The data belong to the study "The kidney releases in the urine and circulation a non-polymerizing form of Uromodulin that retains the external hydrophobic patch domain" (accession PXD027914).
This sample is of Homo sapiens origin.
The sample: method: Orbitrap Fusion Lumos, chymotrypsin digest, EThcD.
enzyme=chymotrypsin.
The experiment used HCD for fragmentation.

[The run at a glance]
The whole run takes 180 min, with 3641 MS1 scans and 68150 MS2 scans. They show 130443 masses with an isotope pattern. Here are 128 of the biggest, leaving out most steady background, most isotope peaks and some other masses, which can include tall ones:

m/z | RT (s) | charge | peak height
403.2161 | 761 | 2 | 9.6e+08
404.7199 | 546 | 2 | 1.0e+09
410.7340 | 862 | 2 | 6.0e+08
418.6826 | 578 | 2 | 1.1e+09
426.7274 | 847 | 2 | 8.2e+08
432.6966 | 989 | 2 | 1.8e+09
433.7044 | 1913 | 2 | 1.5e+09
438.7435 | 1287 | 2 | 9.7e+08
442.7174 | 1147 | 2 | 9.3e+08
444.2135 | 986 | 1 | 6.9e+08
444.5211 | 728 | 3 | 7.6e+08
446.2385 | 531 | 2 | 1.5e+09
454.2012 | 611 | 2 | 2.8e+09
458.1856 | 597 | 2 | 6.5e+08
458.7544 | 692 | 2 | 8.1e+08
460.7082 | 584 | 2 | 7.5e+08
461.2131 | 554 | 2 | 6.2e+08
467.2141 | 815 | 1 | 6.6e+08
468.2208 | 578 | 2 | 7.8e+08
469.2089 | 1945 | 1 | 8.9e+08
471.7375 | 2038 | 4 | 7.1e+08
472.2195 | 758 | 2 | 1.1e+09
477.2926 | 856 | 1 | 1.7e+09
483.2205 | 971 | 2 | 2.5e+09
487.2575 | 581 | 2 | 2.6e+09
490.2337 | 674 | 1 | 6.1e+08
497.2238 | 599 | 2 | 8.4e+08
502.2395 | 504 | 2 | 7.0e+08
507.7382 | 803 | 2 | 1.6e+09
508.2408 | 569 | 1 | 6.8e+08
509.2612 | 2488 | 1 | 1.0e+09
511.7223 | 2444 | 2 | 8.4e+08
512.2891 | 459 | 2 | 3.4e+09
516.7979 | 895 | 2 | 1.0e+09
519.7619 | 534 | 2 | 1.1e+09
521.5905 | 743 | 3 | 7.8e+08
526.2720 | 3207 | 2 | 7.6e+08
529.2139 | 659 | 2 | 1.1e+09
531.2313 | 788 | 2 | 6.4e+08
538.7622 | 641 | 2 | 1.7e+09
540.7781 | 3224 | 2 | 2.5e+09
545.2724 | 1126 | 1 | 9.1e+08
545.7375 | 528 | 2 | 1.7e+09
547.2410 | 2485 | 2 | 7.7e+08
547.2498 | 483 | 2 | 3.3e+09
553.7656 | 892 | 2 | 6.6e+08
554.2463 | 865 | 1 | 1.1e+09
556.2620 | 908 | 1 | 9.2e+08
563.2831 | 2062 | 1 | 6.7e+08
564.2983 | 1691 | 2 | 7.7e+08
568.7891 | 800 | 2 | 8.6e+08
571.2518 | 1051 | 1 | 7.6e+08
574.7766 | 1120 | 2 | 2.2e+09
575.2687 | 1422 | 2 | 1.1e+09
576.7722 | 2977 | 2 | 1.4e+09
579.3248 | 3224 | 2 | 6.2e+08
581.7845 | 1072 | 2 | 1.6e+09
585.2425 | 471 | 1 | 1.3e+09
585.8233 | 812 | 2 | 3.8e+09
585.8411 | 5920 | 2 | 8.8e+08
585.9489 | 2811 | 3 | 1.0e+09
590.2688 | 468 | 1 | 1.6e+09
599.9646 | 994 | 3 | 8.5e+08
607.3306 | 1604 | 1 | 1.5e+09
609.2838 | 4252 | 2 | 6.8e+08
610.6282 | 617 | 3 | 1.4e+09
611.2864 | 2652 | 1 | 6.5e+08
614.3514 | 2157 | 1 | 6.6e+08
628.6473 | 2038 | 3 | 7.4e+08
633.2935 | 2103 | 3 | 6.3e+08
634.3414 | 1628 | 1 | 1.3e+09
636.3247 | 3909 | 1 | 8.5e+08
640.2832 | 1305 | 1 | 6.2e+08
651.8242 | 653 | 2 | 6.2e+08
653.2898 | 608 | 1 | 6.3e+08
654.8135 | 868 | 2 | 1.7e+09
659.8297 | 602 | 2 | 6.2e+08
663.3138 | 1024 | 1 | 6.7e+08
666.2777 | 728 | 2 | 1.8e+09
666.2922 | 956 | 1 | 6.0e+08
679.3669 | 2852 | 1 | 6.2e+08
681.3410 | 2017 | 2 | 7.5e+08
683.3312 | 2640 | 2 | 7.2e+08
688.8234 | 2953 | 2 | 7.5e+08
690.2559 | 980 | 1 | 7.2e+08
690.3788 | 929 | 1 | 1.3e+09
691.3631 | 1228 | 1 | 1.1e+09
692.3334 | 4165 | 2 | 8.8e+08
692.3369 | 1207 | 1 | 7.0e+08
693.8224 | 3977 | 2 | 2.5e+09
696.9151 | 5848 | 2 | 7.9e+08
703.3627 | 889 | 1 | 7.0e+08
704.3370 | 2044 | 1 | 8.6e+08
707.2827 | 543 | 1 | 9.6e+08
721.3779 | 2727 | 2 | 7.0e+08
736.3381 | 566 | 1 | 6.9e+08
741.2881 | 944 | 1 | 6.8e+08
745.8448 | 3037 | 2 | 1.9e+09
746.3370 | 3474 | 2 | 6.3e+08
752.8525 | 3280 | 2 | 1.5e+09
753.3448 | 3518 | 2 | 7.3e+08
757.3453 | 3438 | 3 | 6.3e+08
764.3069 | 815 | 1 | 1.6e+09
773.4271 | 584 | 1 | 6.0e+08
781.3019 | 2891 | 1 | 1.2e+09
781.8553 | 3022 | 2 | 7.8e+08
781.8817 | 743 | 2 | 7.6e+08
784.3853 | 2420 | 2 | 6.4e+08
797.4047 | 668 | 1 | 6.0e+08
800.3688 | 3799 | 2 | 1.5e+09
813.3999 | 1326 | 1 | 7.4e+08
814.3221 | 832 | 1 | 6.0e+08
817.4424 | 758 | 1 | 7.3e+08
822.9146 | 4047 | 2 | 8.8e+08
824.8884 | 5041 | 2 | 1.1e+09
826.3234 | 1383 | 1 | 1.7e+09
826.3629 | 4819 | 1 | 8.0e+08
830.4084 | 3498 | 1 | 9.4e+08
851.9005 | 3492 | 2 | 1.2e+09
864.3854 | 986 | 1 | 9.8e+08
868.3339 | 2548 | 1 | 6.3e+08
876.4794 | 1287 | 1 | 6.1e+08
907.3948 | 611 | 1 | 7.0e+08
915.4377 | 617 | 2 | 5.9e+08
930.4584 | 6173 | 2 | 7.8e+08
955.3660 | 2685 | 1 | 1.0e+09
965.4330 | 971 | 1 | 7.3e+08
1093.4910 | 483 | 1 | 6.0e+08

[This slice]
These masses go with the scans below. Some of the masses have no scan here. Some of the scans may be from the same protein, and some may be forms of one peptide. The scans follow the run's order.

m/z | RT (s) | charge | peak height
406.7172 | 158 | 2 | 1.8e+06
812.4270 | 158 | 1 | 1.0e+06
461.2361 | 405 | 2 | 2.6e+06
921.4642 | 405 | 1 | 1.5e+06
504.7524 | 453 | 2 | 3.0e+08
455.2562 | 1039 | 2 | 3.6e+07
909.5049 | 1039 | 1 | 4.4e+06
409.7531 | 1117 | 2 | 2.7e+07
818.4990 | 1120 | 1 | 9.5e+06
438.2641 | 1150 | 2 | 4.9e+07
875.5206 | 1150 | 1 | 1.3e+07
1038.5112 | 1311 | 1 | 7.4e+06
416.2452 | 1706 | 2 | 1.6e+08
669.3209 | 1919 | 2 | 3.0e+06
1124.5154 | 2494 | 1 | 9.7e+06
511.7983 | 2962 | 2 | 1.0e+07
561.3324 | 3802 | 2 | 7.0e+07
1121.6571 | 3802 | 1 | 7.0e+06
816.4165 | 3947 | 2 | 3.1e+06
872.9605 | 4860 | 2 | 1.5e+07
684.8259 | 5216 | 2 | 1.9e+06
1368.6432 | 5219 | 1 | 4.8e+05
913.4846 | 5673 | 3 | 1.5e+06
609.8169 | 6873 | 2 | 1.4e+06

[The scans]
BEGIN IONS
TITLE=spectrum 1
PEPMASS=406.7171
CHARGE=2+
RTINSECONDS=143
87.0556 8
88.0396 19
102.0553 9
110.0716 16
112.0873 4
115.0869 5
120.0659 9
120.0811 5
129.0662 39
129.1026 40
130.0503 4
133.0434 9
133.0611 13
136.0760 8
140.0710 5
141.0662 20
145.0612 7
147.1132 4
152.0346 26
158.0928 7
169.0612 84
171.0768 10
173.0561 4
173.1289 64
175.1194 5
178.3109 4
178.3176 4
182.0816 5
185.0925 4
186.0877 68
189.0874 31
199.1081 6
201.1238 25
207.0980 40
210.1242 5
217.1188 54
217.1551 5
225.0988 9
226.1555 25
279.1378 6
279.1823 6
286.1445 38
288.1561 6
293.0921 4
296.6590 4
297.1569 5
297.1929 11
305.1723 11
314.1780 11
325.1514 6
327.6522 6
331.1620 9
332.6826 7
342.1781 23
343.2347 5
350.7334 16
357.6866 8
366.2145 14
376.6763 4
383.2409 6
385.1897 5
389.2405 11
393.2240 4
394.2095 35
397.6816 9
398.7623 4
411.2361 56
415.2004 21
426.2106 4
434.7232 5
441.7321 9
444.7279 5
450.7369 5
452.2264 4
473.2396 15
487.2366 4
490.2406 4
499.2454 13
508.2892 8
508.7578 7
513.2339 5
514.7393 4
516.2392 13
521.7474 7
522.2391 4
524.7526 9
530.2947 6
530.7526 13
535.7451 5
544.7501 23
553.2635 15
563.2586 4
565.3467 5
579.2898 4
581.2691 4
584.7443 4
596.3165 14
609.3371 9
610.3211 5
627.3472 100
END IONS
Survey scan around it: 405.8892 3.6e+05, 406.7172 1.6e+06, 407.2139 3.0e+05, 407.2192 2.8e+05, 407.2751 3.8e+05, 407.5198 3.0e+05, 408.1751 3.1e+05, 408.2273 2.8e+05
Interpreted peaks:
* 120.0659 = y1 +T
* 217.1188 = y2 +P
* 331.1620 = y3 +N
* 530.2947 = y5 +KA
* 627.3472 = y6 +P
* 314.1780 = y6++
* 186.0877 = b2 +GQ
* 411.2361 = b4 +PK
* 596.3165 = b6 +AN
* 102.0553 = y1-H2O
* 199.1081 = y2-H2O
* 609.3371 = y6-H2O
* 610.3211 = y6-NH3
* 305.1723 = y6-H2O++
* 169.0612 = b2-NH3
* 393.2240 = b4-H2O
* 394.2095 = b4-NH3
* 579.2898 = b6-NH3
* 158.0928 = a2
* 383.2409 = a4
* 297.1929 = PKA internal
* 508.2892 = PKANP internal
* 87.0556 = immonium N
Leading candidate: GQPKANPT
Probability: 99%
From: Immunoglobulin lambda-1 light chain (P0DOX8) (or a close relative)

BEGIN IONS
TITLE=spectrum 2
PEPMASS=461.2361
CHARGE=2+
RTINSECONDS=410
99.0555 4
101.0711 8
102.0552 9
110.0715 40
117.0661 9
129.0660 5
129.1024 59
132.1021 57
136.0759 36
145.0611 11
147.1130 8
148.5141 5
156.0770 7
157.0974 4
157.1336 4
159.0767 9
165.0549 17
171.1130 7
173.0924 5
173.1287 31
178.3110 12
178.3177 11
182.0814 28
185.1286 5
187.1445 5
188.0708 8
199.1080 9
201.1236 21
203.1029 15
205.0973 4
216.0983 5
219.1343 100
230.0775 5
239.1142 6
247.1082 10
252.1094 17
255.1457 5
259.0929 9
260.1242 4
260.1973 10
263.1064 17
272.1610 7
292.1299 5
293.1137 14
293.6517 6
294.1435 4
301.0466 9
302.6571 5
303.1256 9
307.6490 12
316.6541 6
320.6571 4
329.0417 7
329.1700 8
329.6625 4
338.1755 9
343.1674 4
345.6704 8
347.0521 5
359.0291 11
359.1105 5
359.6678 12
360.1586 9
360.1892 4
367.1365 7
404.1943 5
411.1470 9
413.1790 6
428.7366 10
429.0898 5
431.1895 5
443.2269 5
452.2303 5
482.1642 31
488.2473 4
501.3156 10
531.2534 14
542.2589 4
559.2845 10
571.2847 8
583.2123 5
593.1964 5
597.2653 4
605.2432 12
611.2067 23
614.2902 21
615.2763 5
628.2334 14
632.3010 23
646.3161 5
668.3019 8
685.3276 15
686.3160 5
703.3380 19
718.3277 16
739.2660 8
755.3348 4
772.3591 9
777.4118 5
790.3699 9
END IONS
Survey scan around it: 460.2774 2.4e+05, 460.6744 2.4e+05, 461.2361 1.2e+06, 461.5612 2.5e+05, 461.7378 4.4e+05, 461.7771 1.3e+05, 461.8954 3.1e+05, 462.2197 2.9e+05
Interpreted peaks:
* 132.1021 = y1 +L
* 219.1343 = y2 +S
* 777.4118 = y8
* 145.0611 = b2 +GS
* 360.1892 = b4 +KS
* 531.2534 = b6 +GN
* 632.3010 = b7 +T
* 316.6541 = b7++
* 703.3380 = b8 +A
* 790.3699 = b9 +S
* 201.1236 = y2-H2O
* 272.1610 = y3-H2O
* 255.1457 = b3-H2O
* 614.2902 = b7-H2O
* 615.2763 = b7-NH3
* 307.6490 = b7-H2O++
* 685.3276 = b8-H2O
* 686.3160 = b8-NH3
* 772.3591 = b9-H2O
* 117.0661 = a2
* 452.2303 = p-H2O++
* 260.1242 = TAS internal
Leading candidate: GSKSGNTASL
Probability: 99%
From: Immunoglobulin lambda-1 light chain (P0DOX8) (or a close relative)

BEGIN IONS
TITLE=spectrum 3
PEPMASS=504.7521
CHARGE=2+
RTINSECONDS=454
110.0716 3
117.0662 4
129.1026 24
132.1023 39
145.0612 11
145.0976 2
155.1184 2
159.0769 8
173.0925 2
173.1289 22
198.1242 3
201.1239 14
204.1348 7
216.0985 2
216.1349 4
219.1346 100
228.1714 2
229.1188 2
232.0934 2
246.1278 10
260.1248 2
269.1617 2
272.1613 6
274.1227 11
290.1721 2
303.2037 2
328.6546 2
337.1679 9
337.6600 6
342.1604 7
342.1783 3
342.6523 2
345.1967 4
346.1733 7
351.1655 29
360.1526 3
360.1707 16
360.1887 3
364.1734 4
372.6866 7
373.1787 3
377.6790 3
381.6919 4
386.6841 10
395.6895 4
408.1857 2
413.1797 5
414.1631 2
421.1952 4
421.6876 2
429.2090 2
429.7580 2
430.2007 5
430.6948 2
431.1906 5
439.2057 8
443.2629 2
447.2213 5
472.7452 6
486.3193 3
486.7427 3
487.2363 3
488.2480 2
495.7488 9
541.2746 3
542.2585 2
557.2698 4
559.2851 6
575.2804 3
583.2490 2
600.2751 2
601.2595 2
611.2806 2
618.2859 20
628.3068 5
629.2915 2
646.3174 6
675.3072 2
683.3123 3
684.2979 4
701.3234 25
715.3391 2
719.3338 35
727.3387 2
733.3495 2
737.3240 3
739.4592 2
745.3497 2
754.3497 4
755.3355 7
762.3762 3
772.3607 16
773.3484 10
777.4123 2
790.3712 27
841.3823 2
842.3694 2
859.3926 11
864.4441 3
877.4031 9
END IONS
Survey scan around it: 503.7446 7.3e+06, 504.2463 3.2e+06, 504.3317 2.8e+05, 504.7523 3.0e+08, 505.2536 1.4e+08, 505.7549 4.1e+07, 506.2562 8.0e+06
Compared with scan 2, this peptide measures about 87.03 Da heavier. Shared peaks include scan 2's y1, y2 and y8. Shifted by that mass, divided by the ion's charge: scan 2's b2 to 232.0934 (b3 here), b4 to 447.2213 (b5 here), b6 to 618.2859 (b7 here), b7 to 719.3338 (b8 here), b7++ to 360.1707 (b8++ here).
Interpreted peaks:
* 132.1023 = y1 +L
* 219.1346 = y2 +S
* 290.1721 = y3 +A
* 777.4123 = y8
* 864.4441 = y9 +S
* 145.0612 = b2 +SG
* 232.0934 = b3 +S
* 360.1887 = b4 +K
* 447.2213 = b5 +S
* 618.2859 = b7 +GN
* 719.3338 = b8 +T
* 360.1707 = b8++
* 790.3712 = b9 +A
* 395.6895 = b9++
* 877.4031 = b10 +S
* 439.2057 = b10++
* 201.1239 = y2-H2O
* 272.1613 = y3-H2O
* 342.1783 = b4-H2O
* 429.2090 = b5-H2O
* 600.2751 = b7-H2O
* 601.2595 = b7-NH3
* 701.3234 = b8-H2O
* 351.1655 = b8-H2O++
* 772.3607 = b9-H2O
* 773.3484 = b9-NH3
* 386.6841 = b9-H2O++
* 859.3926 = b10-H2O
* 430.6948 = b10-NH3++
* 117.0662 = a2
* 762.3762 = a9
* 495.7488 = p-H2O++
* 145.0976 = TA-CO internal
* 159.0769 = AS internal
* 173.0925 = TA internal
* 198.1242 = SK-H2O internal
* 216.0985 = NT internal
* 216.1349 = SK internal
* 260.1248 = TAS internal
* 360.1526 = SGNT internal
Leading candidate: SGSKSGNTASL
Probability: 99%
From: Immunoglobulin lambda-1 light chain (P0DOX8) (or a close relative)

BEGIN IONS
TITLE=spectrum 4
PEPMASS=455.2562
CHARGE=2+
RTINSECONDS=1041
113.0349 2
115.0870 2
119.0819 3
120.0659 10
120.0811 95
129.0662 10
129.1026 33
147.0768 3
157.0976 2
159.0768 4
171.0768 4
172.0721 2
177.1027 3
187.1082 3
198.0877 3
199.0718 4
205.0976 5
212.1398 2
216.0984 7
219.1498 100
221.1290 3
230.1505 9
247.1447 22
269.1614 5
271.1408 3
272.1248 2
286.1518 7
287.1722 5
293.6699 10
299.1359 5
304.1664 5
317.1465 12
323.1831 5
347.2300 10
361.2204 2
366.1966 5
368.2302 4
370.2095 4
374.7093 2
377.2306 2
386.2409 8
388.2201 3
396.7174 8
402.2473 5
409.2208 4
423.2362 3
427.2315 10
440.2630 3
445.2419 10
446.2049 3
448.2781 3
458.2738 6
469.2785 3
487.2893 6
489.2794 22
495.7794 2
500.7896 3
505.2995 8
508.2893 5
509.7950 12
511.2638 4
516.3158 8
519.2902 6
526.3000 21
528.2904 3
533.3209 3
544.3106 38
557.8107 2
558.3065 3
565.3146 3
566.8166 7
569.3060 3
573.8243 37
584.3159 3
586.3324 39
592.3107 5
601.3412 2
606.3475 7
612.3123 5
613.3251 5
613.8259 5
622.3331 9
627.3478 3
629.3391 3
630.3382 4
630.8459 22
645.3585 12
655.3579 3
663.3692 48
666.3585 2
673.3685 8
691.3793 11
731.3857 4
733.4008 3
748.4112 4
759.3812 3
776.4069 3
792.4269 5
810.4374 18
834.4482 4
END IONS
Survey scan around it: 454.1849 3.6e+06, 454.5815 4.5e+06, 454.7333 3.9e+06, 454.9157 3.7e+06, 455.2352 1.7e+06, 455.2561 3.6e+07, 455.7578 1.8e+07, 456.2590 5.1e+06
Interpreted peaks:
* 120.0659 = y1 +T
* 347.2300 = y3 +KV
* 448.2781 = y4 +T
* 505.2995 = y5 +G
* 606.3475 = y6 +T
* 663.3692 = y7 +G
* 810.4374 = y8 +F
* 247.1447 = b2 +VF
* 304.1664 = b3 +G
* 691.3793 = b7
* 487.2893 = y5-H2O
* 645.3585 = y7-H2O
* 323.1831 = y7-H2O++
* 792.4269 = y8-H2O
* 396.7174 = y8-H2O++
* 673.3685 = b7-H2O
* 219.1498 = a2
* 159.0768 = GT internal
* 177.1027 = FG-CO internal
* 198.0877 = GTG-H2O internal
* 205.0976 = FG internal
* 212.1398 = TK-H2O internal
* 216.0984 = GTG internal
* 230.1505 = TK internal
* 269.1614 = GTK-H2O internal
* 287.1722 = GTK internal
* 317.1465 = GTGT internal
* 386.2409 = GTKV internal
* 388.2201 = TGTK internal
* 120.0811 = immonium F
Leading candidate: VFGTGTKVT
Probability: 99%
From: Immunoglobulin lambda-1 light chain (P0DOX8) (or a close relative)

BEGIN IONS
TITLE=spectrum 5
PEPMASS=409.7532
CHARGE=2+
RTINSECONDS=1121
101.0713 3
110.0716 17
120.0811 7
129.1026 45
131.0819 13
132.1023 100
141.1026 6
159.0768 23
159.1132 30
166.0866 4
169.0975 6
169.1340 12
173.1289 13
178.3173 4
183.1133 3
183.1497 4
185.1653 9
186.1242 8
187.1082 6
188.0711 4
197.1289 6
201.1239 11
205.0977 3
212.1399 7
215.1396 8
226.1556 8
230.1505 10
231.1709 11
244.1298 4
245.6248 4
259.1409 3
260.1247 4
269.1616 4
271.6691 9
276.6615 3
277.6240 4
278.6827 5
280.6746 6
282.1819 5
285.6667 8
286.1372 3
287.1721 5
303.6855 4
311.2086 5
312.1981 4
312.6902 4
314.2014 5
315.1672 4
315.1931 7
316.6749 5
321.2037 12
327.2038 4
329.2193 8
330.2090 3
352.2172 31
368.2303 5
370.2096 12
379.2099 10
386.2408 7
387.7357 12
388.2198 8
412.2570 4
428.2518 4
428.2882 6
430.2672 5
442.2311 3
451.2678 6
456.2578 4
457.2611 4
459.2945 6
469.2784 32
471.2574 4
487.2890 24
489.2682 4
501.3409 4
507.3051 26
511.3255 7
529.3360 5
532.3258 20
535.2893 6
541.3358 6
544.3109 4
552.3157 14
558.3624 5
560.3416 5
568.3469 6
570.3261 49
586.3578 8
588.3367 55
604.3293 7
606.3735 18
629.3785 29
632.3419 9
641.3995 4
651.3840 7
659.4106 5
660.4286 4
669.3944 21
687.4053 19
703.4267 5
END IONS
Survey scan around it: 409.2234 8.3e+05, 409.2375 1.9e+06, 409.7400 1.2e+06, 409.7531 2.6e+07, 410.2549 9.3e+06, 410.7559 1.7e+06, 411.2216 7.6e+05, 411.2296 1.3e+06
Interpreted peaks:
* 132.1023 = y1 +L
* 231.1709 = y2 +V
* 660.4286 = y6
* 159.0768 = b2 +TG
* 260.1247 = b3 +T
* 388.2198 = b4 +K
* 487.2890 = b5 +V
* 588.3367 = b6 +T
* 687.4053 = b7 +V
* 370.2096 = b4-H2O
* 469.2784 = b5-H2O
* 570.3261 = b6-H2O
* 285.6667 = b6-H2O++
* 669.3944 = b7-H2O
* 131.0819 = a2
* 459.2945 = a5
* 560.3416 = a6
* 659.4106 = a7
* 269.1616 = GTK-H2O internal
* 287.1721 = GTK internal
* 311.2086 = TKV-H2O internal
* 329.2193 = TKV internal
* 386.2408 = GTKV internal
* 428.2882 = KVTV internal
* 430.2672 = TKVT internal
Leading candidate: TGTKVTVL
Probability: 95%
From: Immunoglobulin lambda-1 light chain (P0DOX8) (or a close relative)

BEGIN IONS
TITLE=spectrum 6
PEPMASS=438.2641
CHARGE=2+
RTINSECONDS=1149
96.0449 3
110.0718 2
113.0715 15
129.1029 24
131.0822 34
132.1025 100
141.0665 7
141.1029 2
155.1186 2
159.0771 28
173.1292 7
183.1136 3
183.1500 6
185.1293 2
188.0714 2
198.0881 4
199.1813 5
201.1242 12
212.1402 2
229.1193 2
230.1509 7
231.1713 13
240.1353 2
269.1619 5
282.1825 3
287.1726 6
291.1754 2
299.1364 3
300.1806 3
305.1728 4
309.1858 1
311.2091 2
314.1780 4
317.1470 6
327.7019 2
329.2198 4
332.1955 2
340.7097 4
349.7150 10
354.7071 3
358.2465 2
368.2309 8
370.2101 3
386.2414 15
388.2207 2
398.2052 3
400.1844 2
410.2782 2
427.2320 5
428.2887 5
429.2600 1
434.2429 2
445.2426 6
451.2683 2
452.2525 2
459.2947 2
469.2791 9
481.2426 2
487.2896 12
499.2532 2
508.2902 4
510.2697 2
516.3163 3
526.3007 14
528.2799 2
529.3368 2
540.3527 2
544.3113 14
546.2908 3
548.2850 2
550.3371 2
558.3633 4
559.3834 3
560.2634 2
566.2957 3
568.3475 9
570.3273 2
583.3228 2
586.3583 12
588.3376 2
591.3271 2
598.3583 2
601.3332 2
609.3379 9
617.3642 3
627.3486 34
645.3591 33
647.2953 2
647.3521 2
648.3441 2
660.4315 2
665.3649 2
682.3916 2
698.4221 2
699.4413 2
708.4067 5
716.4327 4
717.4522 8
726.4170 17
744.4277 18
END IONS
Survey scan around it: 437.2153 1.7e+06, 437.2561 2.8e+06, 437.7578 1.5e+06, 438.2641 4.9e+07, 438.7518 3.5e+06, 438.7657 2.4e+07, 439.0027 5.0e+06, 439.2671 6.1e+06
Compared with scan 5, the neutral mass is about 57.02 Da heavier. Shared peaks include scan 5's y1, y2 and y6. Moved by the same mass: scan 5's b3 to 317.1470 (b4 here), b4 to 445.2426 (b5 here), b5 to 544.3113 (b6 here), b6 to 645.3591 (b7 here), b7 to 744.4277 (b8 here).
Interpreted peaks:
* 132.1025 = y1 +L
* 231.1713 = y2 +V
* 559.3834 = y5 +KVT
* 660.4315 = y6 +T
* 717.4522 = y7 +G
* 159.0771 = b2 +GT
* 317.1470 = b4 +GT
* 445.2426 = b5 +K
* 544.3113 = b6 +V
* 645.3591 = b7 +T
* 744.4277 = b8 +V
* 699.4413 = y7-H2O
* 141.0665 = b2-H2O
* 198.0881 = b3-H2O
* 299.1364 = b4-H2O
* 427.2320 = b5-H2O
* 526.3007 = b6-H2O
* 627.3486 = b7-H2O
* 314.1780 = b7-H2O++
* 726.4170 = b8-H2O
* 131.0822 = a2
* 516.3163 = a6
* 617.3642 = a7
* 716.4327 = a8
* 429.2600 = p-H2O++
* 173.1292 = VT-CO internal
* 183.1136 = VT-H2O internal
* 201.1242 = VT internal
* 212.1402 = TK-H2O internal
* 230.1509 = TK internal
* 269.1619 = GTK-H2O internal
* 287.1726 = GTK internal
* 311.2091 = TKV-H2O internal
* 329.2198 = TKV internal
* 386.2414 = GTKV internal
* 388.2207 = TGTK internal
* 428.2887 = KVTV internal
Leading candidate: GTGTKVTVL
Probability: 99%
From: Immunoglobulin lambda-1 light chain (P0DOX8) (or a close relative)

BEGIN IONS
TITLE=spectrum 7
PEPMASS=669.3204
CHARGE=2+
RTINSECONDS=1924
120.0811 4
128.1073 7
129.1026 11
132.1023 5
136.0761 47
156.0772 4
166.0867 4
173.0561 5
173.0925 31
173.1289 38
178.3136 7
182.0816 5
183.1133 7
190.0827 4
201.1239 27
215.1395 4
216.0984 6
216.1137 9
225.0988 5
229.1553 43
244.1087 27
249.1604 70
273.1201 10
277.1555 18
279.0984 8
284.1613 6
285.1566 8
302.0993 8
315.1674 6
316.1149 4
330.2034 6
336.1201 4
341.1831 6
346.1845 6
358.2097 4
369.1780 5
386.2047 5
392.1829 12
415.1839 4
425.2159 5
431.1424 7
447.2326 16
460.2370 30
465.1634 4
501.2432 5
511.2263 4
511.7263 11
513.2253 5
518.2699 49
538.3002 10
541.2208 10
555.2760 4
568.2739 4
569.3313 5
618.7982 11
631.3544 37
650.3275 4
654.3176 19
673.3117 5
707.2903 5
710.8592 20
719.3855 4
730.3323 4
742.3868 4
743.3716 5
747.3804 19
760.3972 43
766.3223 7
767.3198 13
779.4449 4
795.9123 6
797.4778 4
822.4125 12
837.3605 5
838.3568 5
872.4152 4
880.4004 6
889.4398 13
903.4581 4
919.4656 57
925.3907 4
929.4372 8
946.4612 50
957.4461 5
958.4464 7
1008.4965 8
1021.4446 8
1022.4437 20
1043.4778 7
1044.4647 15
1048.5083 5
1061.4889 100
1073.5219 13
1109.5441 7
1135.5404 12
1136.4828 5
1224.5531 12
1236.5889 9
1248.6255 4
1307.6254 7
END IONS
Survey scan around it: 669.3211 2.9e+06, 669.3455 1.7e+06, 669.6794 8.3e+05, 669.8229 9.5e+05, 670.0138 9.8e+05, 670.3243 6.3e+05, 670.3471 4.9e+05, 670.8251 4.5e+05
Interpreted peaks:
* 190.0827 = y2 +GN
* 346.1845 = y3 +R
* 447.2326 = y4 +T
* 518.2699 = y5 +A
* 631.3544 = y6 +I
* 760.3972 = y7 +E
* 889.4398 = y8 +E
* 946.4612 = y9 +G
* 1061.4889 = y10 +D
* 1224.5531 = y11 +Y
* 277.1555 = b2 +LY
* 392.1829 = b3 +D
* 707.2903 = b6 +GEE
* 173.0561 = y2-NH3
* 501.2432 = y5-NH3
* 742.3868 = y7-H2O
* 743.3716 = y7-NH3
* 872.4152 = y8-NH3
* 929.4372 = y9-NH3
* 1043.4778 = y10-H2O
* 1044.4647 = y10-NH3
* 249.1604 = a2
* 173.0925 = AT internal
* 279.0984 = YD internal
* 302.0993 = DGE internal
* 316.1149 = GEE internal
* 336.1201 = YDG internal
* 431.1424 = DGEE internal
* 465.1634 = YDGE internal
* 136.0761 = immonium Y
Leading candidate: LYDGEEIATRGN
Probability: 99%
From: Bile salt-activated lipase (CEL, P19835)

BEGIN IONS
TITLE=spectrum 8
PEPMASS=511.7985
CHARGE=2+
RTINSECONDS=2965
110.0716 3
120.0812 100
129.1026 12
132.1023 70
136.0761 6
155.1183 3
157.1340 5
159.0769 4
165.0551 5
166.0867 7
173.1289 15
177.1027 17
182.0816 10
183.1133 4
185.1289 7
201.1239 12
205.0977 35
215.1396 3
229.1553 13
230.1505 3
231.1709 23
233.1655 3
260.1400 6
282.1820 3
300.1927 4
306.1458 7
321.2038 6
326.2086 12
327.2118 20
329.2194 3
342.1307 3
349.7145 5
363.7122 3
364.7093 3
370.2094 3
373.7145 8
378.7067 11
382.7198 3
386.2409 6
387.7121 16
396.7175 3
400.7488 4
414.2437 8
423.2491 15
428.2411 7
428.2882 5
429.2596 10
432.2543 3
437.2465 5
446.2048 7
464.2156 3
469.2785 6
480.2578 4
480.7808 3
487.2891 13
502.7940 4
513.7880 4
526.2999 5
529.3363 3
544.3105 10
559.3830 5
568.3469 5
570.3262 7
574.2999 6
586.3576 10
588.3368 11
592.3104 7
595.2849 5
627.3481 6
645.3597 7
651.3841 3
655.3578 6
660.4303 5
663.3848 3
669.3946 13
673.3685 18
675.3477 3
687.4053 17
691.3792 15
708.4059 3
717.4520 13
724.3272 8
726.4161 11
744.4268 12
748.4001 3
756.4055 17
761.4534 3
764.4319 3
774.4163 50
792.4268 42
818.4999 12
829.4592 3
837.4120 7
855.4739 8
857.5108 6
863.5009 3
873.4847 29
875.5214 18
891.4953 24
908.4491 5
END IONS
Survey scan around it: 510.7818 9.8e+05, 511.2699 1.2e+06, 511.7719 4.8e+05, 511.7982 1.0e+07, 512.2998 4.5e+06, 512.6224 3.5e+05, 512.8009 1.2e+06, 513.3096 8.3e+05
Against scan 6, this peptide measures about 147.07 Da heavier. Recurring here: scan 6's y1, y2, y5, y6 and y7. Shifted by that mass: scan 6's b2 to 306.1458 (b3 here), b4 to 464.2156 (b5 here), b5 to 592.3104 (b6 here), b6 to 691.3792 (b7 here), b7 to 792.4268 (b8 here).
Interpreted peaks:
* 132.1023 = y1 +L
* 231.1709 = y2 +V
* 559.3830 = y5 +KVT
* 660.4303 = y6 +T
* 717.4520 = y7 +G
* 818.4999 = y8 +T
* 875.5214 = y9 +G
* 205.0977 = b2 +FG
* 306.1458 = b3 +T
* 464.2156 = b5 +GT
* 592.3104 = b6 +K
* 691.3792 = b7 +V
* 792.4268 = b8 +T
* 396.7175 = b8++
* 891.4953 = b9 +V
* 400.7488 = y8-H2O++
* 857.5108 = y9-H2O
* 429.2596 = y9-H2O++
* 446.2048 = b5-H2O
* 574.2999 = b6-H2O
* 673.3685 = b7-H2O
* 774.4163 = b8-H2O
* 387.7121 = b8-H2O++
* 873.4847 = b9-H2O
* 437.2465 = b9-H2O++
* 177.1027 = a2
* 663.3848 = a7
* 764.4319 = a8
* 863.5009 = a9
* 502.7940 = p-H2O++
* 159.0769 = GT internal
* 173.1289 = VT-CO internal
* 183.1133 = VT-H2O internal
* 201.1239 = VT internal
* 230.1505 = TK internal
* 282.1820 = VTV-H2O internal
* 300.1927 = VTV internal
* 329.2194 = TKV internal
* 386.2409 = GTKV internal
* 428.2882 = KVTV internal
* 120.0812 = immonium F
Leading candidate: FGTGTKVTVL
Probability: 99%
From: Immunoglobulin lambda-1 light chain (P0DOX8) (or a close relative)

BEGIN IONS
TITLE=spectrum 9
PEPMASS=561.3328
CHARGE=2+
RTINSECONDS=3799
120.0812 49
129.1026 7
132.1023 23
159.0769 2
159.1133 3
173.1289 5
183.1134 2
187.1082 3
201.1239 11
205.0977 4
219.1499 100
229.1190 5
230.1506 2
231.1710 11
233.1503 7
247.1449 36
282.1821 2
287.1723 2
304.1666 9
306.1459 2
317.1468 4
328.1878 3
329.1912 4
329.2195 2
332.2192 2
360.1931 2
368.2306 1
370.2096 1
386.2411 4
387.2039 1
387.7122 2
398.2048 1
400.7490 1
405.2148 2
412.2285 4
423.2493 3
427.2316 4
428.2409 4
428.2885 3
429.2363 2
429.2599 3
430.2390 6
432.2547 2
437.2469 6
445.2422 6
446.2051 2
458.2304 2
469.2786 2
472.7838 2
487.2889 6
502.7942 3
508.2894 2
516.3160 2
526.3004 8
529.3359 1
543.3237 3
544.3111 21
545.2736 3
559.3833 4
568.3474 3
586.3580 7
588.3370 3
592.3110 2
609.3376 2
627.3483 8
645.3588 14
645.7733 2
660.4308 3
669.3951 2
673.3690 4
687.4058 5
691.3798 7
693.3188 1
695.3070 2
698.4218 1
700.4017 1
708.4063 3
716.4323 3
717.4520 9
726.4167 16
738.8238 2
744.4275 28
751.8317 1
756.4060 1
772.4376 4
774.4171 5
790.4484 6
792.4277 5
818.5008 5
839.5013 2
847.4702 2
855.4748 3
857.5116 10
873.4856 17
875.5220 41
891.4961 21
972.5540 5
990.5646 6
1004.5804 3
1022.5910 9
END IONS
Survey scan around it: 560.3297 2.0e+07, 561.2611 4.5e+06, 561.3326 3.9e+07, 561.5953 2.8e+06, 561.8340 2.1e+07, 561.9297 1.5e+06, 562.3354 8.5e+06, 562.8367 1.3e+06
Against scan 8, this peptide measures about 99.07 Da heavier. Recurring here: scan 8's y1, y2, y5, y6, y7, y8 and y9. Shifted by that mass: scan 8's b2 to 304.1666 (b3 here), b3 to 405.2148 (b4 here), b6 to 691.3798 (b7 here), b7 to 790.4484 (b8 here), b8 to 891.4961 (b9 here).
Interpreted peaks:
* 132.1023 = y1 +L
* 231.1710 = y2 +V
* 332.2192 = y3 +T
* 559.3833 = y5 +KV
* 660.4308 = y6 +T
* 717.4520 = y7 +G
* 818.5008 = y8 +T
* 875.5220 = y9 +G
* 1022.5910 = y10 +F
* 247.1449 = b2 +VF
* 304.1666 = b3 +G
* 405.2148 = b4 +T
* 691.3798 = b7 +GTK
* 790.4484 = b8 +V
* 891.4961 = b9 +T
* 990.5646 = b10 +V
* 400.7490 = y8-H2O++
* 857.5116 = y9-H2O
* 429.2599 = y9-H2O++
* 1004.5804 = y10-H2O
* 502.7942 = y10-H2O++
* 387.2039 = b4-H2O
* 545.2736 = b6-H2O
* 673.3690 = b7-H2O
* 772.4376 = b8-H2O
* 873.4856 = b9-H2O
* 437.2469 = b9-H2O++
* 972.5540 = b10-H2O
* 219.1499 = a2
* 159.0769 = GT internal
* 173.1289 = VT-CO internal
* 183.1134 = VT-H2O internal
* 201.1239 = VT internal
* 205.0977 = FG internal
* 230.1506 = TK internal
* 287.1723 = GTK internal
* 306.1459 = FGT internal
* 317.1468 = GTGT internal
* 329.2195 = TKV internal
* 386.2411 = GTKV internal
* 428.2885 = KVTV internal
* 120.0812 = immonium F
Leading candidate: VFGTGTKVTVL
Probability: 99%
From: Immunoglobulin lambda-1 light chain (P0DOX8) (or a close relative)

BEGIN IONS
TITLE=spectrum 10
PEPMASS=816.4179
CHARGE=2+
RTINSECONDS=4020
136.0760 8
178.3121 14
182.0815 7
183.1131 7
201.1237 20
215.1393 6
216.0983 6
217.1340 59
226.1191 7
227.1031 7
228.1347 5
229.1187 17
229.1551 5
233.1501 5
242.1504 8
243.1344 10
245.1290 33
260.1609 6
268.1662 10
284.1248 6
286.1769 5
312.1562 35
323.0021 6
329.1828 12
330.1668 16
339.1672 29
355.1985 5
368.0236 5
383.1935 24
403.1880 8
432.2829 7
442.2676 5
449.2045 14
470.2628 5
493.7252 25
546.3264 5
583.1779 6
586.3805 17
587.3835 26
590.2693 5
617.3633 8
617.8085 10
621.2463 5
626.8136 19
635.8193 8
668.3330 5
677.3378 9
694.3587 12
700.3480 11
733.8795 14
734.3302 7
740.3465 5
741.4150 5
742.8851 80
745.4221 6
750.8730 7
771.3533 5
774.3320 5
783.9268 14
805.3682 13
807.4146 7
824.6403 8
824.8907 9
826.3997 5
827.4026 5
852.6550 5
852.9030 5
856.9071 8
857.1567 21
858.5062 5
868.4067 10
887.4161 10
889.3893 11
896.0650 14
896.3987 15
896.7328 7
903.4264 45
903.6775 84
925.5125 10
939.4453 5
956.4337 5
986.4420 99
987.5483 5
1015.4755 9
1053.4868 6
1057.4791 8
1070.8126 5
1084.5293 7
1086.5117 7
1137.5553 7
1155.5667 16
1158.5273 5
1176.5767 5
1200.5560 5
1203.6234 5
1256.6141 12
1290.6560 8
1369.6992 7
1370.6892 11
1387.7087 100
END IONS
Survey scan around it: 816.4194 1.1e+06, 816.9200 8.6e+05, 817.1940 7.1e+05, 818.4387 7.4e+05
Interpreted peaks:
* 233.1501 = y2 +TL
* 432.2829 = y4 +KA
* 546.3264 = y5 +N
* 617.3633 = y6 +A
* 745.4221 = y7 +Q
* 858.5062 = y8 +L
* 987.5483 = y9 +E
* 1203.6234 = y11 +SE
* 1290.6560 = y12 +S
* 1387.7087 = y13 +P
* 694.3587 = y13++
* 742.8851 = y14++ +P
* 245.1290 = b2 +FP
* 774.3320 = b7
* 887.4161 = b8 +L
* 1015.4755 = b9 +Q
* 1086.5117 = b10 +A
* 1200.5560 = b11 +N
* 700.3480 = b13++ +KA
* 750.8730 = b14++ +T
* 215.1393 = y2-H2O
* 286.1769 = y3-H2O
* 1369.6992 = y13-H2O
* 1370.6892 = y13-NH3
* 733.8795 = y14-H2O++
* 217.1340 = a2
* 807.4146 = p-H2O++
Leading candidate: FPPSSEELQANKATL
Probability: 99%
From: Immunoglobulin lambda-1 light chain (P0DOX8) (or a close relative)

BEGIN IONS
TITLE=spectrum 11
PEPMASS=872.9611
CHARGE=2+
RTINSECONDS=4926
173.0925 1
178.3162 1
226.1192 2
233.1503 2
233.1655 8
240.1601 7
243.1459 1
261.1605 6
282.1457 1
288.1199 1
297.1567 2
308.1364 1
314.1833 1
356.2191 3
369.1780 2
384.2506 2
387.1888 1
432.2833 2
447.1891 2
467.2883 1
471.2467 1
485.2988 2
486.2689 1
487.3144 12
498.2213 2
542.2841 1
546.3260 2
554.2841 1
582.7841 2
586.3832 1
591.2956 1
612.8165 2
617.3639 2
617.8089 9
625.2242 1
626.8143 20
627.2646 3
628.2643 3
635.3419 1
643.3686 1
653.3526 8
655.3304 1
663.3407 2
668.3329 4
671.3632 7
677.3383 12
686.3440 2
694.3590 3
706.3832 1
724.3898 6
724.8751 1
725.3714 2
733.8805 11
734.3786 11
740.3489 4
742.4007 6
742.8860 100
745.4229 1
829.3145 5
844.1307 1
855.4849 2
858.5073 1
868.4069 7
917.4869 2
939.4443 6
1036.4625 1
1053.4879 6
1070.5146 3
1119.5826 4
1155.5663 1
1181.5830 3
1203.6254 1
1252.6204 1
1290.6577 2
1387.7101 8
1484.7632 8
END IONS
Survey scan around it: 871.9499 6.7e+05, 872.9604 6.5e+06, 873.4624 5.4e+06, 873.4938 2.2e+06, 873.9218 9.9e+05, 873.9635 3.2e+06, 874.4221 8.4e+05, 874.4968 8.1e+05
Relative to scan 10, the neutral mass is about 113.09 Da heavier. Recurring here: scan 10's y6, y7, y8, y11, y12, y13, y13++ and y14++.
Interpreted peaks:
* 233.1503 = y2 +TL
* 432.2833 = y4 +KA
* 546.3260 = y5 +N
* 617.3639 = y6 +A
* 745.4229 = y7 +Q
* 858.5073 = y8 +L
* 1203.6254 = y11 +SEE
* 1290.6577 = y12 +S
* 1387.7101 = y13 +P
* 694.3590 = y13++
* 1484.7632 = y14 +P
* 742.8860 = y14++
* 261.1605 = b2 +LF
* 733.8805 = y14-H2O++
* 734.3786 = y14-NH3++
* 1181.5830 = b11-H2O
* 233.1655 = a2
* 173.0925 = AT internal
* 243.1459 = NK internal
* 282.1457 = PPS internal
* 314.1833 = ANK internal
* 369.1780 = PPSS internal
* 498.2213 = PPSSE internal
* 627.2646 = PPSSEE internal
Leading candidate: LFPPSSEELQANKATL
Probability: 99%
From: Immunoglobulin lambda-1 light chain (P0DOX8) (or a close relative)

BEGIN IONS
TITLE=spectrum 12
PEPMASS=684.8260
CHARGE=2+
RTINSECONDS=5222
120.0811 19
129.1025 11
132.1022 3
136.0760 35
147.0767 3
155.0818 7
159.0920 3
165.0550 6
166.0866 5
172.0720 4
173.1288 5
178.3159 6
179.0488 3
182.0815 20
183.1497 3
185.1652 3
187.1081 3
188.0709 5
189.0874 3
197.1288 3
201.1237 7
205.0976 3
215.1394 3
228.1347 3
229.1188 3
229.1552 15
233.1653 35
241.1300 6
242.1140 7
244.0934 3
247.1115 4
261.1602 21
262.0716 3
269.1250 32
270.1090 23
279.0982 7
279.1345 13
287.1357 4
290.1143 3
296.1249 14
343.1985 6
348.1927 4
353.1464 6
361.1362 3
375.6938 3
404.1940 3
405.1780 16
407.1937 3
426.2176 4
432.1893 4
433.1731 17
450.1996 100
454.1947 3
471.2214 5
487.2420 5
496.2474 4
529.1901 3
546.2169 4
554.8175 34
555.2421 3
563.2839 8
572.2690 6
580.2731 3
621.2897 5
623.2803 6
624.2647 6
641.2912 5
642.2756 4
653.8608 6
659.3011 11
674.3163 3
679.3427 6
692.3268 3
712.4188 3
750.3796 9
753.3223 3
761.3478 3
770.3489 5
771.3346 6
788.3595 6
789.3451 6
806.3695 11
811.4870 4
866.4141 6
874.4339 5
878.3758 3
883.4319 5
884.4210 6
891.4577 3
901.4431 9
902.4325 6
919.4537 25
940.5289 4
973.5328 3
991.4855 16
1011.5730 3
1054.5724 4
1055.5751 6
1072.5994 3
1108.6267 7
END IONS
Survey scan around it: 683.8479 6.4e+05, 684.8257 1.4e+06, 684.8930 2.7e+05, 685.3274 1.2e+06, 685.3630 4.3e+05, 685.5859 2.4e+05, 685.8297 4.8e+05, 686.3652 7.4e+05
Interpreted peaks:
* 182.0815 = y1 +Y
* 296.1249 = y2 +N
* 353.1464 = y3 +G
* 450.1996 = y4 +P
* 563.2839 = y5 +L
* 261.1602 = b2 +FL
* 348.1927 = b3 +S
* 621.2897 = b6 +TGD
* 692.3268 = b7 +A
* 806.3695 = b8 +N
* 919.4537 = b9 +L
* 279.0982 = y2-NH3
* 432.1893 = y4-H2O
* 433.1731 = y4-NH3
* 674.3163 = b7-H2O
* 788.3595 = b8-H2O
* 789.3451 = b8-NH3
* 901.4431 = b9-H2O
* 902.4325 = b9-NH3
* 233.1653 = a2
* 891.4577 = a9
* 155.0818 = PG internal
* 172.0720 = GN internal
* 173.1288 = LS-CO internal
* 189.0874 = ST internal
* 201.1237 = LS internal
* 228.1347 = NL internal
* 244.0934 = GDA internal
* 269.1250 = PGN internal
* 361.1362 = STGD internal
* 120.0811 = immonium F
* 136.0760 = immonium Y
Leading candidate: FLSTGDANLPGNY
Probability: 99%
From: Bile salt-activated lipase (CEL, P19835)

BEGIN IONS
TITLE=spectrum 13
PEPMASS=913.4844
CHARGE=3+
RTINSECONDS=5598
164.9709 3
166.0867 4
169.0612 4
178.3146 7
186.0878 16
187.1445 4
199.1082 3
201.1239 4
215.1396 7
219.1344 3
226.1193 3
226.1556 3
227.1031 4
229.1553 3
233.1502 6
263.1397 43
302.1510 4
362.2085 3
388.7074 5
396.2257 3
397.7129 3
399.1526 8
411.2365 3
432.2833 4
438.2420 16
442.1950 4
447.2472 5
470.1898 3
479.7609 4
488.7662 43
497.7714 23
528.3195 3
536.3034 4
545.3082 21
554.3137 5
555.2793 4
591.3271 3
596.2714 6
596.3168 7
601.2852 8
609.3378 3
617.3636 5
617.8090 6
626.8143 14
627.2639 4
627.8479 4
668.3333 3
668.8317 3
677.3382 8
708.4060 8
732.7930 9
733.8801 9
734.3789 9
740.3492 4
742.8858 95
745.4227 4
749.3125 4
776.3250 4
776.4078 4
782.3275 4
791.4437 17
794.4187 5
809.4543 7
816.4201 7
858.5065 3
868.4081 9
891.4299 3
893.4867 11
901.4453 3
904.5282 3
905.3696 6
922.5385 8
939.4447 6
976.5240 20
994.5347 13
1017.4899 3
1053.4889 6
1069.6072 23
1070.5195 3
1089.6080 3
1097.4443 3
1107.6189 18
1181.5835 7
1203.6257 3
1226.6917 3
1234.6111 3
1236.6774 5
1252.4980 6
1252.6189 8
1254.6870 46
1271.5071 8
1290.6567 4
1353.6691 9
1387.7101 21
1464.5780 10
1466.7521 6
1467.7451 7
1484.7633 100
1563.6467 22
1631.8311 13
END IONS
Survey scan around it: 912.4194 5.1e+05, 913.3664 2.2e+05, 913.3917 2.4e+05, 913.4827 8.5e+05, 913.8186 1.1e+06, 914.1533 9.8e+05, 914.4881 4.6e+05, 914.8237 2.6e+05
Against scan 11, this peptide measures about 993.52 Da heavier. Recurring here: scan 11's y6, y7, y8, y11, y12, y13, y14 and y14++. Moved by the same mass: that scan's b2 to 1254.6870 (b12 here).
Interpreted peaks:
* 233.1502 = y2 +TL
* 432.2833 = y4 +KA
* 617.3636 = y6 +AN
* 745.4227 = y7 +Q
* 858.5065 = y8 +L
* 1203.6257 = y11 +SEE
* 1290.6567 = y12 +S
* 1387.7101 = y13 +P
* 1484.7633 = y14 +P
* 742.8858 = y14++
* 1631.8311 = y15 +F
* 816.4201 = y15++
* 186.0878 = b2 +GQ
* 411.2365 = b4 +PK
* 596.3168 = b6 +AN
* 794.4187 = b8 +PT
* 397.7129 = b8++
* 893.4867 = b9 +V
* 447.2472 = b9++
* 994.5347 = b10 +T
* 497.7714 = b10++
* 1107.6189 = b11 +L
* 554.3137 = b11++
* 1254.6870 = b12 +F
* 627.8479 = b12++
* 215.1396 = y2-H2O
* 528.3195 = y5-H2O
* 1466.7521 = y14-H2O
* 1467.7451 = y14-NH3
* 733.8801 = y14-H2O++
* 734.3789 = y14-NH3++
* 169.0612 = b2-NH3
* 776.4078 = b8-H2O
* 388.7074 = b8-H2O++
* 438.2420 = b9-H2O++
* 976.5240 = b10-H2O
* 488.7662 = b10-H2O++
* 1089.6080 = b11-H2O
* 545.3082 = b11-H2O++
* 1236.6774 = b12-H2O
* 1226.6917 = a12
* 199.1082 = PT internal
* 201.1239 = TV internal
* 226.1193 = QP internal
* 226.1556 = PK internal
* 362.2085 = TLF internal
* 609.3378 = PKANPT internal
* 627.2639 = PPSSEE internal
Leading candidate: GQPKANPTVTLFPPSSEELQANKATL
Probability: 99%
From: Immunoglobulin lambda-1 light chain (P0DOX8) (or a close relative)

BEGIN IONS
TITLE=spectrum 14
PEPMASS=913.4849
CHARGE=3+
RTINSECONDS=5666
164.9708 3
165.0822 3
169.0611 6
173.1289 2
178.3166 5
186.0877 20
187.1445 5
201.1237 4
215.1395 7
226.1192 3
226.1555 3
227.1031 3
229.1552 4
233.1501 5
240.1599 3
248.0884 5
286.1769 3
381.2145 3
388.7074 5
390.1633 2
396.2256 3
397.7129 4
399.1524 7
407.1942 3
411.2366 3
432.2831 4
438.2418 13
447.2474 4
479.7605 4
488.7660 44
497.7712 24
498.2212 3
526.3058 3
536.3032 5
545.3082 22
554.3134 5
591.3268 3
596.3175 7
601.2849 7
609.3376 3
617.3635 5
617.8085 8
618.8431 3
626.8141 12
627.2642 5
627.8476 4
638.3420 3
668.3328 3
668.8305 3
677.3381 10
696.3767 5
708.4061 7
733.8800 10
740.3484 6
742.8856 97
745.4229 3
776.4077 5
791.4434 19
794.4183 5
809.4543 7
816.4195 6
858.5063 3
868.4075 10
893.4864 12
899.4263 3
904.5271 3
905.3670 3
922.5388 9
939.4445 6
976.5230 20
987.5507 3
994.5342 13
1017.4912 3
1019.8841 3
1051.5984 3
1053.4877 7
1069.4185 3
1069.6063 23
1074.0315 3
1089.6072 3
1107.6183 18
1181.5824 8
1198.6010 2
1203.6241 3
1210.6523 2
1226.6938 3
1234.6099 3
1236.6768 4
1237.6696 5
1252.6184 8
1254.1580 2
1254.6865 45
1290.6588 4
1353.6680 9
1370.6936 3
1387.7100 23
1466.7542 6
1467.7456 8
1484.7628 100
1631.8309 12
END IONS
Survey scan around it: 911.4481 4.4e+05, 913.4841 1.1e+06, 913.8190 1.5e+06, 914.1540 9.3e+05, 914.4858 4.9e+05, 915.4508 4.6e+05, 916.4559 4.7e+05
The same precursor as scan 13. Recurring here: scan 13's y8, y11, y12, y13, y14, y14++, y15 and y15++.
Interpreted peaks:
* 233.1501 = y2 +TL
* 432.2831 = y4 +KA
* 617.3635 = y6 +AN
* 745.4229 = y7 +Q
* 858.5063 = y8 +L
* 987.5507 = y9 +E
* 1203.6241 = y11 +SE
* 1290.6588 = y12 +S
* 1387.7100 = y13 +P
* 1484.7628 = y14 +P
* 742.8856 = y14++
* 1631.8309 = y15 +F
* 816.4195 = y15++
* 186.0877 = b2 +GQ
* 411.2366 = b4 +PK
* 596.3175 = b6 +AN
* 794.4183 = b8 +PT
* 397.7129 = b8++
* 893.4864 = b9 +V
* 447.2474 = b9++
* 994.5342 = b10 +T
* 497.7712 = b10++
* 1107.6183 = b11 +L
* 554.3134 = b11++
* 1254.6865 = b12 +F
* 627.8476 = b12++
* 215.1395 = y2-H2O
* 286.1769 = y3-H2O
* 1370.6936 = y13-NH3
* 1466.7542 = y14-H2O
* 1467.7456 = y14-NH3
* 733.8800 = y14-H2O++
* 169.0611 = b2-NH3
* 776.4077 = b8-H2O
* 388.7074 = b8-H2O++
* 438.2418 = b9-H2O++
* 976.5230 = b10-H2O
* 488.7660 = b10-H2O++
* 1089.6072 = b11-H2O
* 545.3082 = b11-H2O++
* 1236.6768 = b12-H2O
* 1237.6696 = b12-NH3
* 618.8431 = b12-H2O++
* 1226.6938 = a12
* 173.1289 = TV-CO internal
* 201.1237 = TV internal
* 226.1192 = QP internal
* 226.1555 = PK internal
* 498.2212 = PPSSE internal
* 609.3376 = PKANPT internal
* 627.2642 = PPSSEE internal
Leading candidate: GQPKANPTVTLFPPSSEELQANKATL
Probability: 99%
From: Immunoglobulin lambda-1 light chain (P0DOX8) (or a close relative)

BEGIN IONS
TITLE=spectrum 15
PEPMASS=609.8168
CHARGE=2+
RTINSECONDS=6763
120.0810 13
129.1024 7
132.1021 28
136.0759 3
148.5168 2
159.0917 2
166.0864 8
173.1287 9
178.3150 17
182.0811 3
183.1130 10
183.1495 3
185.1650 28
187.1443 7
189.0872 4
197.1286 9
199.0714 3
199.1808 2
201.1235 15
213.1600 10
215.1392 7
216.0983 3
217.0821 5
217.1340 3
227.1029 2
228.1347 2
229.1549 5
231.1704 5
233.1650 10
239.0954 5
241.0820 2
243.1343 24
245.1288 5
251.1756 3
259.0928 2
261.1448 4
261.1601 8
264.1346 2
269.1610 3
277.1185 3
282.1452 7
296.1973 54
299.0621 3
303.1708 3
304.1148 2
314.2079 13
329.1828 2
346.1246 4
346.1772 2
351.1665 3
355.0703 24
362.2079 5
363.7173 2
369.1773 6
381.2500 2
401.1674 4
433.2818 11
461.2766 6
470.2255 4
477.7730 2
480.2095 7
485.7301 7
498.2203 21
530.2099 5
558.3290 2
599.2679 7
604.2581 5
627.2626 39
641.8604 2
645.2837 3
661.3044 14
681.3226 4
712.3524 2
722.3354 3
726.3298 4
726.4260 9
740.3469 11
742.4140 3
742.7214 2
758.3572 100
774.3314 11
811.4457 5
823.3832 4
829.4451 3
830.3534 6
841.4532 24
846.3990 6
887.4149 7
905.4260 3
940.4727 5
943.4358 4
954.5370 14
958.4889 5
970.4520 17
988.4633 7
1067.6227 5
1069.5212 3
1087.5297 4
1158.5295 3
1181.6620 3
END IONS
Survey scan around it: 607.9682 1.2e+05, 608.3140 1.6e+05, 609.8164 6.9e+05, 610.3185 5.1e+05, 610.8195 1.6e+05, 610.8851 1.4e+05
Interpreted peaks:
* 132.1021 = y1 +L
* 261.1448 = y2 +E
* 661.3044 = y6
* 758.3572 = y7 +P
* 905.4260 = y8 +F
* 201.1235 = b2 +VT
* 314.2079 = b3 +L
* 461.2766 = b4 +F
* 558.3290 = b5 +P
* 742.4140 = b7 +PS
* 829.4451 = b8 +S
* 958.4889 = b9 +E
* 1087.5297 = b10 +E
* 243.1343 = y2-H2O
* 740.3469 = y7-H2O
* 887.4149 = y8-H2O
* 183.1130 = b2-H2O
* 296.1973 = b3-H2O
* 940.4727 = b9-H2O
* 1069.5212 = b10-H2O
* 173.1287 = a2
* 433.2818 = a4
* 187.1443 = TL-CO internal
* 189.0872 = SE-CO internal
* 197.1286 = TL-H2O internal
* 199.0714 = SE-H2O internal
* 215.1392 = TL internal
* 217.0821 = SE internal
* 217.1340 = FP-CO internal
* 233.1650 = LF-CO internal
* 241.0820 = EE-H2O internal
* 245.1288 = FP internal
* 259.0928 = EE internal
* 261.1601 = LF internal
* 264.1346 = PPS-H2O internal
* 282.1452 = PPS internal
* 304.1148 = SSE internal
* 346.1246 = SEE internal
* 362.2079 = TLF internal
* 369.1773 = PPSS internal
* 401.1674 = PSSE internal
* 498.2203 = PPSSE internal
* 530.2099 = PSSEE internal
* 627.2626 = PPSSEE internal
* 120.0810 = immonium F
Leading candidate: VTLFPPSSEEL
Probability: 55%
Next best: LTVFPPSSEEL [40%]
Different peptides fit this precursor.
From: Immunoglobulin lambda-1 light chain (P0DOX8) (or a close relative), if the peptide is right

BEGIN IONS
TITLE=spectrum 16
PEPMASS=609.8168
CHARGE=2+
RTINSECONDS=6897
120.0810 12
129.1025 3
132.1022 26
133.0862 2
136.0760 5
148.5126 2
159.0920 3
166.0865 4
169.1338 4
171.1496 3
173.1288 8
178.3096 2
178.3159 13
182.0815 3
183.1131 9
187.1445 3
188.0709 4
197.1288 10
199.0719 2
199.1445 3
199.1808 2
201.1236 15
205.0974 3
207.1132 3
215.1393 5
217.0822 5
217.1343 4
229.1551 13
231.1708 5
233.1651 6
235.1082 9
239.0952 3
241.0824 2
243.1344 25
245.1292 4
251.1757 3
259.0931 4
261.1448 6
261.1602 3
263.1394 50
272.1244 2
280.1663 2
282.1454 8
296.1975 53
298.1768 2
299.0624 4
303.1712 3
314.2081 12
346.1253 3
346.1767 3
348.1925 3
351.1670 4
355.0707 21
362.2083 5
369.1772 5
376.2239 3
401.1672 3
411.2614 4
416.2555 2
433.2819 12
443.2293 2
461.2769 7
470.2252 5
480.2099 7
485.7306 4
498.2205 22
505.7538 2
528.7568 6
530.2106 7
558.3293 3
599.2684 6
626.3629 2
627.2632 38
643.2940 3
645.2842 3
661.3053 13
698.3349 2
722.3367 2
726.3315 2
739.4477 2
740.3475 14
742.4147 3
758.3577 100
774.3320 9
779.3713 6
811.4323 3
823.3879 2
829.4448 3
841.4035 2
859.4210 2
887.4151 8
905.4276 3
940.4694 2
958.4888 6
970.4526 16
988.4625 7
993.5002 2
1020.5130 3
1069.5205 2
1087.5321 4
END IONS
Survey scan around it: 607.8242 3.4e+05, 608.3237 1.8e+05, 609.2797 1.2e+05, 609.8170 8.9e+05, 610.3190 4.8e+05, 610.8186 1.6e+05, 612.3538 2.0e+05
Interpreted peaks:
* 132.1022 = y1 +L
* 261.1448 = y2 +E
* 661.3053 = y6
* 758.3577 = y7 +P
* 905.4276 = y8 +F
* 201.1236 = b2 +VT
* 314.2081 = b3 +L
* 461.2769 = b4 +F
* 558.3293 = b5 +P
* 742.4147 = b7 +PS
* 829.4448 = b8 +S
* 958.4888 = b9 +E
* 1087.5321 = b10 +E
* 243.1344 = y2-H2O
* 643.2940 = y6-H2O
* 740.3475 = y7-H2O
* 887.4151 = y8-H2O
* 183.1131 = b2-H2O
* 296.1975 = b3-H2O
* 811.4323 = b8-H2O
* 1069.5205 = b10-H2O
* 173.1288 = a2
* 433.2819 = a4
* 187.1445 = TL-CO internal
* 197.1288 = TL-H2O internal
* 199.0719 = SE-H2O internal
* 215.1393 = TL internal
* 217.0822 = SE internal
* 217.1343 = FP-CO internal
* 233.1651 = LF-CO internal
* 241.0824 = EE-H2O internal
* 245.1292 = FP internal
* 259.0931 = EE internal
* 261.1602 = LF internal
* 272.1244 = PSS internal
* 282.1454 = PPS internal
* 346.1253 = SEE internal
* 362.2083 = TLF internal
* 369.1772 = PPSS internal
* 401.1672 = PSSE internal
* 498.2205 = PPSSE internal
* 530.2106 = PSSEE internal
* 627.2632 = PPSSEE internal
* 120.0810 = immonium F
Leading candidate: VTLFPPSSEEL
Probability: 60%
Next best: LTVFPPSSEEL [35%]
Different peptides fit this precursor.
From: Immunoglobulin lambda-1 light chain (P0DOX8) (or a close relative), if the peptide is right

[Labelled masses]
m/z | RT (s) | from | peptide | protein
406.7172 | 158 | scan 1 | GQPKANPT | Immunoglobulin lambda-1 light chain (P0DOX8) (or a close relative)
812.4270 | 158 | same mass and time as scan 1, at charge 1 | GQPKANPT | Immunoglobulin lambda-1 light chain (P0DOX8) (or a close relative)
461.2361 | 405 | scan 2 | GSKSGNTASL | Immunoglobulin lambda-1 light chain (P0DOX8) (or a close relative)
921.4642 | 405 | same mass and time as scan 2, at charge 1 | GSKSGNTASL | Immunoglobulin lambda-1 light chain (P0DOX8) (or a close relative)
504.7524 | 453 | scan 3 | SGSKSGNTASL | Immunoglobulin lambda-1 light chain (P0DOX8) (or a close relative)
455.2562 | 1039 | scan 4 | VFGTGTKVT | Immunoglobulin lambda-1 light chain (P0DOX8) (or a close relative)
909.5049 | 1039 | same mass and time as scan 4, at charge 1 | VFGTGTKVT | Immunoglobulin lambda-1 light chain (P0DOX8) (or a close relative)
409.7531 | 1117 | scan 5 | TGTKVTVL | Immunoglobulin lambda-1 light chain (P0DOX8) (or a close relative)
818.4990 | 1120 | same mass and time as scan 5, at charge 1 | TGTKVTVL | Immunoglobulin lambda-1 light chain (P0DOX8) (or a close relative)
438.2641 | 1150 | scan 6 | GTGTKVTVL | Immunoglobulin lambda-1 light chain (P0DOX8) (or a close relative)
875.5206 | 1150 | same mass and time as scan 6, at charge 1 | GTGTKVTVL | Immunoglobulin lambda-1 light chain (P0DOX8) (or a close relative)
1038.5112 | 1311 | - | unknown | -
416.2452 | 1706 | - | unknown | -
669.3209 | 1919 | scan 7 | LYDGEEIATRGN | CEL
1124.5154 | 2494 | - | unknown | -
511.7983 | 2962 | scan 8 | FGTGTKVTVL | Immunoglobulin lambda-1 light chain (P0DOX8) (or a close relative)
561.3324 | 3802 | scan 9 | VFGTGTKVTVL | Immunoglobulin lambda-1 light chain (P0DOX8) (or a close relative)
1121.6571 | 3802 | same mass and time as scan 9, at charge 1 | VFGTGTKVTVL | Immunoglobulin lambda-1 light chain (P0DOX8) (or a close relative)
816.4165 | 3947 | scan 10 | FPPSSEELQANKATL | Immunoglobulin lambda-1 light chain (P0DOX8) (or a close relative)
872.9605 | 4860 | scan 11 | LFPPSSEELQANKATL | Immunoglobulin lambda-1 light chain (P0DOX8) (or a close relative)
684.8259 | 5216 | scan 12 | FLSTGDANLPGNY | CEL
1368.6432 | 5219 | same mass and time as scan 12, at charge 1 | FLSTGDANLPGNY | CEL
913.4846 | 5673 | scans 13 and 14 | GQPKANPTVTLFPPSSEELQANKATL | Immunoglobulin lambda-1 light chain (P0DOX8) (or a close relative)
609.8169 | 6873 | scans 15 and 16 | VTLFPPSSEEL (uncertain) | Immunoglobulin lambda-1 light chain (P0DOX8) (or a close relative), if the peptide is right

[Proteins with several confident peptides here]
- Scans 1, 2, 3, 4, 5, 6, 8, 9, 10, 11, 13 and 14: 11 peptides of Immunoglobulin lambda-1 light chain (P0DOX8). These scans cover residues 65-75 and 100-136 of its 216 residues. Each could also come from a close relative. Scans 15 and 16 may belong here too.
- Scans 7 and 12: 2 peptides of Bile salt-activated lipase (CEL, P19835). These scans cover residues 144-155 and 170-182 of its 753 residues.